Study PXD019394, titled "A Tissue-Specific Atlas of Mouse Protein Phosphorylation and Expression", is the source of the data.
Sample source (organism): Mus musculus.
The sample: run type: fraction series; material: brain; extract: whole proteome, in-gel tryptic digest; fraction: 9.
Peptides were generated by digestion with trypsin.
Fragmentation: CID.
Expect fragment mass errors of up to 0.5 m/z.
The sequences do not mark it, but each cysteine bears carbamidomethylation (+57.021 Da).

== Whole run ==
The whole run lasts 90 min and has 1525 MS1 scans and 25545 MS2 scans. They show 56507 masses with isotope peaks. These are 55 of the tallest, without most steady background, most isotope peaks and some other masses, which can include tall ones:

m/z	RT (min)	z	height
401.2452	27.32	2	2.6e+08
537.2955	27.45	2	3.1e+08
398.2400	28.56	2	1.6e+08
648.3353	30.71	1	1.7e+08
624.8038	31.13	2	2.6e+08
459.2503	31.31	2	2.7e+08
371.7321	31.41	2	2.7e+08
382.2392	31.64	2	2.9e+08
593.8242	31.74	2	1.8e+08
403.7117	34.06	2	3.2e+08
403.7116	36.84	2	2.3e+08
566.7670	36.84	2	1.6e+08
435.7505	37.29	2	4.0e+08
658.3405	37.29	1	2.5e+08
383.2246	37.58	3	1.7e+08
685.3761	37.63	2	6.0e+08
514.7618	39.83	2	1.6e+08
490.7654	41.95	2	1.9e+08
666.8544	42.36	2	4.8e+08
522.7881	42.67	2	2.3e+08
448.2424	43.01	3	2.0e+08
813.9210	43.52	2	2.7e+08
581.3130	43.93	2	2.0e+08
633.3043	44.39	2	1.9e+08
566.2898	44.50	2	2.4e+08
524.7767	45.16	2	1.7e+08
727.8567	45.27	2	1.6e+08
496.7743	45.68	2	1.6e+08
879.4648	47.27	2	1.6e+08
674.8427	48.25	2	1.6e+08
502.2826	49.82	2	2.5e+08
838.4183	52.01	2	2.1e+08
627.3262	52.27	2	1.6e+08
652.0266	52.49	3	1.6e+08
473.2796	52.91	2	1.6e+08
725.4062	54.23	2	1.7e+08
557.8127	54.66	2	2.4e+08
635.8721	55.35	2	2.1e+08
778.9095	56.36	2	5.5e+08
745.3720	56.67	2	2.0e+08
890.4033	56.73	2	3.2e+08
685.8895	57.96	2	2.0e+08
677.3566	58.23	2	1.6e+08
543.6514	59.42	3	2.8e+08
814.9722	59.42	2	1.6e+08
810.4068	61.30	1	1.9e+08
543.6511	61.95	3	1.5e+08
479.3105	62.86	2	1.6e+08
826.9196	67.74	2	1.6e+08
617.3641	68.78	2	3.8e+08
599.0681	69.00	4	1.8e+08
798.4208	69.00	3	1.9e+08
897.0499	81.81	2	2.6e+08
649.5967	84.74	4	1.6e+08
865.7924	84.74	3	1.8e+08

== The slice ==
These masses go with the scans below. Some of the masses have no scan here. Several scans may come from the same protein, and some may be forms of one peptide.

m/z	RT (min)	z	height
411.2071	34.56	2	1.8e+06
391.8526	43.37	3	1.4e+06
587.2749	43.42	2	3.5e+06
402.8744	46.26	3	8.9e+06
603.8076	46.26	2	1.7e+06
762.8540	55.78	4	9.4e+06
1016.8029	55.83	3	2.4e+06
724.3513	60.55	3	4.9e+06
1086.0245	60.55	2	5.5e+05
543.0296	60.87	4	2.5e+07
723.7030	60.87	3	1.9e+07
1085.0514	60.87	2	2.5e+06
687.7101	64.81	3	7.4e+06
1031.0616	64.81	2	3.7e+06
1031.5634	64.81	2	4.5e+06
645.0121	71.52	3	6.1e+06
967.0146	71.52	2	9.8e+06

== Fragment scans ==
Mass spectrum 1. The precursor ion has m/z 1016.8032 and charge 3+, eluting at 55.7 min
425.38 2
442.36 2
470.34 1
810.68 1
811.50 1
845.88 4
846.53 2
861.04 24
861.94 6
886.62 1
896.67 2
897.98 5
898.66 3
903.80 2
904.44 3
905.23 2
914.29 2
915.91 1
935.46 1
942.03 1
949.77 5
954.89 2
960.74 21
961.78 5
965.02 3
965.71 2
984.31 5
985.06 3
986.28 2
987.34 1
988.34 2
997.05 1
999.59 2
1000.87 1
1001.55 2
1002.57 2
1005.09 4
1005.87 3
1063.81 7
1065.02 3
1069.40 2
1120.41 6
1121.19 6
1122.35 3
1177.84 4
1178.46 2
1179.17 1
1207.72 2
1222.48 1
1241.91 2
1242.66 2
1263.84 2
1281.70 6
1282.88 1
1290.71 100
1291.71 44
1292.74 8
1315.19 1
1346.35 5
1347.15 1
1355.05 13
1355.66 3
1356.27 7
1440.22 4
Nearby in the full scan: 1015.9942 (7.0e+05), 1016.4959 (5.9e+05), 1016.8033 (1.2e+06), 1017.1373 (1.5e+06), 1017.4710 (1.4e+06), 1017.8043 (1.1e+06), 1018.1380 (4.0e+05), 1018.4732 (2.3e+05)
Identified fragments:
m/z 1120.41: y9
m/z 1063.81: y18²⁺
m/z 1177.84: y20²⁺
m/z 1355.05: y23²⁺
m/z 965.02: b18²⁺
m/z 1005.09: y17-H2O²⁺
ID: VAGLEPQDLVEAHGTFYTSHCVNTSCR, high

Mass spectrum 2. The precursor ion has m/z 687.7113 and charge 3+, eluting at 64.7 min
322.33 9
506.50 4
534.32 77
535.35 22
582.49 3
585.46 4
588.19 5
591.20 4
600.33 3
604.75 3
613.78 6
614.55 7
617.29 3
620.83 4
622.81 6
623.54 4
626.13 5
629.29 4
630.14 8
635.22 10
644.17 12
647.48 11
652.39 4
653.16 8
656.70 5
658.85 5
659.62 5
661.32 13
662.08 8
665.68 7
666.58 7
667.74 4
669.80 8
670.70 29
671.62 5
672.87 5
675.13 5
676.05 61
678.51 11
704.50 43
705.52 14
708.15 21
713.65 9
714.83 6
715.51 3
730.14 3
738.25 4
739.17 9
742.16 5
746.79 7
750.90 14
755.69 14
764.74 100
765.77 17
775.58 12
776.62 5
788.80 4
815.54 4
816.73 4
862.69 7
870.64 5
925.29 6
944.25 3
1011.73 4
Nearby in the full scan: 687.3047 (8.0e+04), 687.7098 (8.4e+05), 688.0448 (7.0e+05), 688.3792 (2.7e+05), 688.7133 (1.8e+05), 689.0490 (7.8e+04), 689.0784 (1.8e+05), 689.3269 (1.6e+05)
Identified fragments:
m/z 322.33: y2
m/z 534.32: y4
m/z 647.48: y5
m/z 704.50: y6
m/z 775.58: y7
m/z 582.49: y11²⁺
m/z 675.13: y14²⁺
m/z 614.55: b5
m/z 713.65: b6
m/z 1011.73: b10
m/z 506.50: b10²⁺
m/z 644.17: b13²⁺
m/z 708.15: b15²⁺
m/z 764.74: b16²⁺
m/z 944.25: b19²⁺
m/z 635.22: b13-H2O²⁺
m/z 670.70: b14-H2O²⁺
m/z 755.69: b16-H2O²⁺
m/z 535.35: y4 isotope
m/z 705.52: y6 isotope
m/z 776.62: y7 isotope
ID: KVICLVGAGISTSAGIPDFR, very high

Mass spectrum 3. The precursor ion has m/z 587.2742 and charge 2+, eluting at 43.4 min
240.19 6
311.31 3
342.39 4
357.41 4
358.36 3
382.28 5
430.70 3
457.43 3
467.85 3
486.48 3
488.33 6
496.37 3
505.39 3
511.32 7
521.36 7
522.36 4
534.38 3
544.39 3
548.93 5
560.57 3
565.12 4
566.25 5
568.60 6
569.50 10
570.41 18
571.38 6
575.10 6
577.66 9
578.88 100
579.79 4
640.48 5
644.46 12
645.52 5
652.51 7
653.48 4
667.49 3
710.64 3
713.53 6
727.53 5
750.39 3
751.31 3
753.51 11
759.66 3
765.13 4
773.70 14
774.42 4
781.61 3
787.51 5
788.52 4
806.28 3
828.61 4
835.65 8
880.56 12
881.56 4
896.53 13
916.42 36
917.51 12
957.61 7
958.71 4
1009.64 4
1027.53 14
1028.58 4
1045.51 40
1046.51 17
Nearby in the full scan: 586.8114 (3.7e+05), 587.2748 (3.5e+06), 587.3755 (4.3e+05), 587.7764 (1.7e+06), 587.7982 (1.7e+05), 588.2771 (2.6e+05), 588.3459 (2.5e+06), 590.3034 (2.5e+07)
Identified fragments:
m/z 521.36: y4
m/z 753.51: y6
m/z 916.42: y7
m/z 1045.51: y8
m/z 522.36: b4
m/z 896.53: b7
m/z 1027.53: b8
m/z 240.19: b2-H2O
m/z 917.51: y7 isotope
m/z 1046.51: y8 isotope
ID: KEYTMGWMK, very high

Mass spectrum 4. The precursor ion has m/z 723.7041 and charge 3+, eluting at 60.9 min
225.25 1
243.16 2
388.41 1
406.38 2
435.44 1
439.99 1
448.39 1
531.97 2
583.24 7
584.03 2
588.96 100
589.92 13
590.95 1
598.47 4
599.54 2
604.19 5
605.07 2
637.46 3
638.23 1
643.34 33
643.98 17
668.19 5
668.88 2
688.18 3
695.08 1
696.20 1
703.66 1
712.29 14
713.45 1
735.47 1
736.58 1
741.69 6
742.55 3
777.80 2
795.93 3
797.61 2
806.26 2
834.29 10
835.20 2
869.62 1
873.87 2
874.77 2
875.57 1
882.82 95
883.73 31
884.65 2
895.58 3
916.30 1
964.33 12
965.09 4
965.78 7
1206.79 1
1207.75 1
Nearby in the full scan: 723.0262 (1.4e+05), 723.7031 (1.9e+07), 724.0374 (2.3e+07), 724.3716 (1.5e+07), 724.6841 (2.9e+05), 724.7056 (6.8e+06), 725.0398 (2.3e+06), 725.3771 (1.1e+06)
Identified fragments:
m/z 598.47: y4
m/z 895.58: y6
m/z 604.19: y9²⁺
m/z 668.19: y10²⁺
m/z 741.69: y11²⁺
m/z 834.29: y13²⁺
m/z 882.82: y14²⁺
m/z 588.96: y14³⁺
m/z 964.33: y15²⁺
m/z 643.34: y15³⁺
m/z 406.38: b3
m/z 688.18: b6
m/z 599.54: y4 isotope
ID: ELYPGQFKPTICHYFIR, very high

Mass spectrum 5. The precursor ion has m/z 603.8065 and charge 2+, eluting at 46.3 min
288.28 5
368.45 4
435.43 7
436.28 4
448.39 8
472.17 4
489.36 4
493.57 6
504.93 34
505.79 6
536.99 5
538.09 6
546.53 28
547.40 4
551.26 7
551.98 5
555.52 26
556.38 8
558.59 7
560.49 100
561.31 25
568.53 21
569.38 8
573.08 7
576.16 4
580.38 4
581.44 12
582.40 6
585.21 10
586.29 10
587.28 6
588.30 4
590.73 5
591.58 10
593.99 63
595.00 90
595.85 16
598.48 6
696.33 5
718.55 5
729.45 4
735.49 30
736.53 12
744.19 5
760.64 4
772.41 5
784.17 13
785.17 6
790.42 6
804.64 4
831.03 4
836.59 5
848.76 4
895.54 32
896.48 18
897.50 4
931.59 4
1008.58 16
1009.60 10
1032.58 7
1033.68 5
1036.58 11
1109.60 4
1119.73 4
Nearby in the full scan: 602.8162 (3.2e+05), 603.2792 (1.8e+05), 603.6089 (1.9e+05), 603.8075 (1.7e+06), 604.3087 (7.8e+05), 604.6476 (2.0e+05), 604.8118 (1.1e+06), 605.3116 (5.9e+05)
Identified fragments:
m/z 288.28: y2
m/z 435.43: y3
m/z 598.48: y4
m/z 735.49: y5
m/z 895.54: y6
m/z 1008.58: y7
m/z 504.93: y7²⁺
m/z 1109.60: y8
m/z 555.52: y8²⁺
m/z 472.17: b4
m/z 772.41: b6
m/z 1032.58: b8
m/z 546.53: y8-H2O²⁺
m/z 581.44: y4-NH3 or a5
m/z 595.00: precursor-H2O²⁺
m/z 736.53: y5 isotope
m/z 896.48: y6 isotope
m/z 1009.60: y7 isotope
m/z 1033.68: b8 isotope
ID: PTICHYFIR, very high

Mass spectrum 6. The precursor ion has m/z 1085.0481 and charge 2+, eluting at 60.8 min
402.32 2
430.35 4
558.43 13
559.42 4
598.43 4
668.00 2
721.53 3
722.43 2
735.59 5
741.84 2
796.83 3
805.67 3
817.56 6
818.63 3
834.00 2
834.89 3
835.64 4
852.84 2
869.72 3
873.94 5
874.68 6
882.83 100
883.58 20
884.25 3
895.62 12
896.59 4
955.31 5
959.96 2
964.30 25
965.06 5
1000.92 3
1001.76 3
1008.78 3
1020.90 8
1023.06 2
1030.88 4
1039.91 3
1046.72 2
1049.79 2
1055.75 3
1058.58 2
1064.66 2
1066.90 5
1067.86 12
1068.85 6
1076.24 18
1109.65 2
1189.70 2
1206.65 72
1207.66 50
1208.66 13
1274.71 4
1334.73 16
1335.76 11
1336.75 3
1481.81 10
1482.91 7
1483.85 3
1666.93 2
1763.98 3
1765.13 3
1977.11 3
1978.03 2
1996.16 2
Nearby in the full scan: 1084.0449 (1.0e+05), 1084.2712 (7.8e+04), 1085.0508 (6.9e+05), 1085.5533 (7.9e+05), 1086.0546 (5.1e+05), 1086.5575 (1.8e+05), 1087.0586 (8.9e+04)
Same neutral mass as scan 4, in a different charge state and at about the same time. Recurring here: scan 4's y4, y6, y10²⁺, y13²⁺, y14²⁺ and y15²⁺.
Identified fragments:
m/z 598.43: y4
m/z 735.59: y5
m/z 895.62: y6
m/z 1109.65: y8
m/z 1206.65: y9
m/z 1334.73: y10
m/z 668.00: y10²⁺
m/z 1481.81: y11
m/z 805.67: y12²⁺
m/z 1666.93: y13
m/z 834.00: y13²⁺
m/z 1763.98: y14
m/z 882.83: y14²⁺
m/z 964.30: y15²⁺
m/z 1020.90: y16²⁺
m/z 1274.71: b11
m/z 1189.70: y9-NH3
m/z 817.56: b7-H2O
m/z 1977.11: b16-H2O
m/z 1076.24: precursor-H2O²⁺
m/z 818.63: b7-H2O isotope
m/z 896.59: y6 isotope
m/z 1207.66: y9 isotope
m/z 1335.76: y10 isotope
m/z 1482.91: y11 isotope
m/z 1765.13: y14 isotope
ID: ELYPGQFKPTICHYFIR, very high

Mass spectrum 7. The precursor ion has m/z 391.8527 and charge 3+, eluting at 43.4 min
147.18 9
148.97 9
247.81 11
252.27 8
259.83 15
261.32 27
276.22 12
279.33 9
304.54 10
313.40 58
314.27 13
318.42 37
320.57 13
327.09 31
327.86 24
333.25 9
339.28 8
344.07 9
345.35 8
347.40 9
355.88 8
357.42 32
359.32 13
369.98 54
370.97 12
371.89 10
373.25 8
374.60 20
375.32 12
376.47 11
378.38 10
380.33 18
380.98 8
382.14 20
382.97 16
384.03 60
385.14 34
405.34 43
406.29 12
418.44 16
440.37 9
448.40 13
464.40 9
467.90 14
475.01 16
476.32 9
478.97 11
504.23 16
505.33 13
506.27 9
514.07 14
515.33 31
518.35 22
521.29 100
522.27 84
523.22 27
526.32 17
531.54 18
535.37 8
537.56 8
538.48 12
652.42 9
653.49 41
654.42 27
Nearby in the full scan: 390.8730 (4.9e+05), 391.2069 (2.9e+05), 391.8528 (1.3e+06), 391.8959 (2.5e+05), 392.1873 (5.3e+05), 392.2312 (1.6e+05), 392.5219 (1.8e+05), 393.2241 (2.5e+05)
Identified fragments:
m/z 147.18: y1
m/z 464.40: y3
m/z 521.29: y4
m/z 261.32: y4²⁺
m/z 652.42: y5
m/z 653.49: b5
m/z 355.88: b6²⁺
m/z 252.27: y4-H2O²⁺
m/z 327.09: b5²⁺ or y5²⁺
ID: KEYTMGWMK, very high

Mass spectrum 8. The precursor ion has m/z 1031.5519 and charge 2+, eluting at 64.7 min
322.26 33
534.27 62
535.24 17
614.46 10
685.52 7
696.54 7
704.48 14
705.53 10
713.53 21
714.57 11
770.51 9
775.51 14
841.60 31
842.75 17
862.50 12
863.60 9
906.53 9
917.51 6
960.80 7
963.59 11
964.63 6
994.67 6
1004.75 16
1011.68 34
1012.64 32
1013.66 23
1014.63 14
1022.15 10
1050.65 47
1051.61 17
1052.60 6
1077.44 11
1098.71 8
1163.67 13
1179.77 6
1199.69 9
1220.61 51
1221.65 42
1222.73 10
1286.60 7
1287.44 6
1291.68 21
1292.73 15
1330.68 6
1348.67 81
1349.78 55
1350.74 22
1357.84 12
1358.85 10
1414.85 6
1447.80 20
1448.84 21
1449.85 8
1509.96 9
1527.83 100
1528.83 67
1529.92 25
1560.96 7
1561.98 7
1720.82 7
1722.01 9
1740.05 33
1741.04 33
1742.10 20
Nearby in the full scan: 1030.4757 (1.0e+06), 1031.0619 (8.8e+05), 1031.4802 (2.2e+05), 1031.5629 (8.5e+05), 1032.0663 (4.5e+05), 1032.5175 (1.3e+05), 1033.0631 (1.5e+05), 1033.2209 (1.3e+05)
Identified fragments:
m/z 322.26: y2
m/z 534.27: y4
m/z 704.48: y6
m/z 775.51: y7
m/z 862.50: y8
m/z 963.59: y9
m/z 1050.65: y10
m/z 1163.67: y11
m/z 1220.61: y12
m/z 1291.68: y13
m/z 1348.67: y14
m/z 1447.80: y15
m/z 1560.96: y16
m/z 1720.82: y17
m/z 917.51: y18²⁺
m/z 614.46: b5
m/z 713.53: b6
m/z 770.51: b7
m/z 841.60: b8
m/z 1011.68: b10
m/z 1098.71: b11
m/z 1199.69: b12
m/z 1286.60: b13
m/z 1357.84: b14
m/z 1414.85: b15
m/z 1527.83: b16
m/z 1740.05: b18
m/z 1330.68: y14-H2O
m/z 696.54: b6-NH3
m/z 994.67: b10-NH3
m/z 1509.96: b16-H2O
m/z 1722.01: b18-H2O
m/z 685.52: a6
m/z 1022.15: precursor-H2O²⁺
m/z 535.24: y4 isotope
m/z 714.57: b6 isotope
m/z 842.75: b8 isotope
m/z 964.63: y9 isotope
m/z 1051.61: y10 isotope
m/z 1221.65: y12 isotope
m/z 1287.44: b13 isotope
m/z 1292.73: y13 isotope
m/z 1349.78: y14 isotope
m/z 1358.85: b14 isotope
m/z 1448.84: y15 isotope
m/z 1528.83: b16 isotope
m/z 1561.98: y16 isotope
m/z 1741.04: b18 isotope
ID: KVICLVGAGISTSAGIPDFR picked at isotope +1, high

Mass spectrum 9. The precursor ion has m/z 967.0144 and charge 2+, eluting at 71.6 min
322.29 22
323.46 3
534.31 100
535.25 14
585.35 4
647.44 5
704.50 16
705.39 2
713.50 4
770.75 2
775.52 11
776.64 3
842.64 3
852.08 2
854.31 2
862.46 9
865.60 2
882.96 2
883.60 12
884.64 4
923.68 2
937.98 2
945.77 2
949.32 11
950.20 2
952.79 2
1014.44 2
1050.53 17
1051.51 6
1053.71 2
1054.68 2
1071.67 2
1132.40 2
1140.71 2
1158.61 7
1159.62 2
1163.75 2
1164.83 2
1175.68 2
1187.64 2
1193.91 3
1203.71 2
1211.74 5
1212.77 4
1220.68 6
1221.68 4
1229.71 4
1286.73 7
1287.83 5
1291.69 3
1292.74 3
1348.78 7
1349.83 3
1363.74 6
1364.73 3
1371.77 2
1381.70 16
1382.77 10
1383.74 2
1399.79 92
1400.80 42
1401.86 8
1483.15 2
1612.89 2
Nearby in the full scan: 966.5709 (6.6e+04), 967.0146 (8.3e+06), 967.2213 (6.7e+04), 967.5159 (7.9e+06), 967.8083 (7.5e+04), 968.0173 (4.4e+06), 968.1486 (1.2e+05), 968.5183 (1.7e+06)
Compared with scan 2, this peptide measures about 128.10 Da lighter. The peaks in common include that scan's y2, y4, y5, y6 and y7. Shifted by that mass: scan 2's b6 to 585.35 (b5 here), b10 to 883.60 (b9 here).
Identified fragments:
m/z 322.29: y2
m/z 534.31: y4
m/z 647.44: y5
m/z 704.50: y6
m/z 775.52: y7
m/z 862.46: y8
m/z 1050.53: y10
m/z 1163.75: y11
m/z 1220.68: y12
m/z 1291.69: y13
m/z 1348.78: y14
m/z 585.35: b5
m/z 713.50: b7
m/z 883.60: b9
m/z 1071.67: b11
m/z 1158.61: b12
m/z 1229.71: b13
m/z 1286.73: b14
m/z 1399.79: b15
m/z 852.08: y17-H2O²⁺
m/z 1053.71: b11-H2O
m/z 1140.71: b12-H2O
m/z 1211.74: b13-H2O
m/z 1381.70: b15-H2O
m/z 535.25: y4 isotope
m/z 705.39: y6 isotope
m/z 776.64: y7 isotope
m/z 884.64: b9 isotope
m/z 1051.51: y10 isotope
m/z 1159.62: b12 isotope
m/z 1212.77: b13-H2O isotope
m/z 1221.68: y12 isotope
m/z 1287.83: b14 isotope
m/z 1292.74: y13 isotope
m/z 1349.83: y14 isotope
m/z 1382.77: b15-H2O isotope
m/z 1400.80: b15 isotope
ID: VICLVGAGISTSAGIPDFR, very high

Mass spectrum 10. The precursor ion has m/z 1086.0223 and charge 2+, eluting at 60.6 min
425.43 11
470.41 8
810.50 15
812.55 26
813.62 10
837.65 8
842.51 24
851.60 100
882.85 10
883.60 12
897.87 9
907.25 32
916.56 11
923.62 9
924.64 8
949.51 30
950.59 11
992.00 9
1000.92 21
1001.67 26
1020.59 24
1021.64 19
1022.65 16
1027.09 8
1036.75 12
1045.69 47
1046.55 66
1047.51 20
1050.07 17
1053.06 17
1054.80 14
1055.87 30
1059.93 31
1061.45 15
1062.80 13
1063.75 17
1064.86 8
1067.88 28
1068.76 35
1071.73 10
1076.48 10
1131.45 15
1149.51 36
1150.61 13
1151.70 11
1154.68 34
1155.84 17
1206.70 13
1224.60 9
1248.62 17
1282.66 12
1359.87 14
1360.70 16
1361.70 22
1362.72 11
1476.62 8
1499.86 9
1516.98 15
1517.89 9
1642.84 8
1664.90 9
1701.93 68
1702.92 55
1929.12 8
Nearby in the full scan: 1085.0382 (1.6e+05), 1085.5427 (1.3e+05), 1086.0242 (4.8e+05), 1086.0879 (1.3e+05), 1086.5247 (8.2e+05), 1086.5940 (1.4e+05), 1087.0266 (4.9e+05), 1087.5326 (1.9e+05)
Identified fragments:
m/z 812.55: y7
m/z 949.51: y8
m/z 1020.59: y9
m/z 1149.51: y10
m/z 1248.62: y11
m/z 1361.70: y12
m/z 1476.62: y13
m/z 1701.93: y15
m/z 851.60: y15²⁺
m/z 1036.75: y19²⁺
m/z 470.41: b5
m/z 810.50: b8
m/z 923.62: b9
m/z 1359.87: b13
m/z 1664.90: b16
m/z 1929.12: b18
m/z 907.25: y16-H2O²⁺
m/z 1499.86: b15-H2O
m/z 813.62: y7 isotope
m/z 950.59: y8 isotope
m/z 1021.64: y9 isotope
m/z 1150.61: y10 isotope
m/z 1362.72: y12 isotope
m/z 1702.92: y15 isotope
ID: VAGLEPQDLVEAHGTFYTSH, very high

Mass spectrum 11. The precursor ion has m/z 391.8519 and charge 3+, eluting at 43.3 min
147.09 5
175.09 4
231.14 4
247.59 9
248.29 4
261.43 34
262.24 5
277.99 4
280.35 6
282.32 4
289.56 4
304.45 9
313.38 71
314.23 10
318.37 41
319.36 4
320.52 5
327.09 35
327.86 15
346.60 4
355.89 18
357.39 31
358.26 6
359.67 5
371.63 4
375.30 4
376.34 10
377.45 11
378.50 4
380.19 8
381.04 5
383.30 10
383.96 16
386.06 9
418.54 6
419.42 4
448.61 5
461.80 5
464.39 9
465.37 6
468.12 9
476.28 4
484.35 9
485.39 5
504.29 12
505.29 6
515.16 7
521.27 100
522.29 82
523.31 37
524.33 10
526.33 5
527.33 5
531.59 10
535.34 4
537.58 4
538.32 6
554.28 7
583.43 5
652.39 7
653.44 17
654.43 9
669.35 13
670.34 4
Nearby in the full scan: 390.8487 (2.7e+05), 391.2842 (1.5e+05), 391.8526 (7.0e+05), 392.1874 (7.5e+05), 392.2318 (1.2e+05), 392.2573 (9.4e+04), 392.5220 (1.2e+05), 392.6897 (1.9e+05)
The same precursor as scan 7 and at about the same time. Recurring here: scan 7's b5, b6²⁺, y1, y3, y4, y4²⁺ and y5.
Identified fragments:
m/z 147.09: y1
m/z 464.39: y3
m/z 521.27: y4
m/z 261.43: y4²⁺
m/z 652.39: y5
m/z 377.45: y6²⁺
m/z 653.44: b5
m/z 355.89: b6²⁺
m/z 327.09: y5²⁺ or b5²⁺
m/z 504.29: b4-H2O or y4-NH3
m/z 386.06: precursor-H2O³⁺
m/z 654.43: b5 isotope
ID: KEYTMGWMK, very high

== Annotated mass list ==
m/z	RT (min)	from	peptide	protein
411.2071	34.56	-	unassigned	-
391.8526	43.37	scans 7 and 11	KEYTMGWMK	Sirt2
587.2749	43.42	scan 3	KEYTMGWMK	Sirt2
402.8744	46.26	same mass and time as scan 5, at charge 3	PTICHYFIR	Sirt2
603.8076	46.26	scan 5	PTICHYFIR	Sirt2
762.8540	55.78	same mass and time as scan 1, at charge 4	VAGLEPQDLVEAHGTFYTSHCVNTSCR	Sirt2
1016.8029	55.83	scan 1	VAGLEPQDLVEAHGTFYTSHCVNTSCR	Sirt2
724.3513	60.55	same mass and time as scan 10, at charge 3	VAGLEPQDLVEAHGTFYTSH	Sirt2
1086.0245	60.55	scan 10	VAGLEPQDLVEAHGTFYTSH	Sirt2
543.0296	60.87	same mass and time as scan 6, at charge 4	ELYPGQFKPTICHYFIR	Sirt2
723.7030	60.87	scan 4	ELYPGQFKPTICHYFIR	Sirt2
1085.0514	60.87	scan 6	ELYPGQFKPTICHYFIR	Sirt2
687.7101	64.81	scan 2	KVICLVGAGISTSAGIPDFR	Sirt2
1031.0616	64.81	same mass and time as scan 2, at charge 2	KVICLVGAGISTSAGIPDFR	Sirt2
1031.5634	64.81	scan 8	KVICLVGAGISTSAGIPDFR picked at isotope +1	Sirt2
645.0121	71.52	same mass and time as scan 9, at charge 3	VICLVGAGISTSAGIPDFR	Sirt2
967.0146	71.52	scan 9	VICLVGAGISTSAGIPDFR	Sirt2

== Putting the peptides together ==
- Scans 1, 2, 3, 4, 5, 6, 7, 8, 9, 10 and 11: 7 peptides of NAD-dependent protein deacetylase sirtuin-2 (Sirt2, Q8VDQ8). These scans cover residues 78-97, 137-153 and 175-210 of its 389 residues.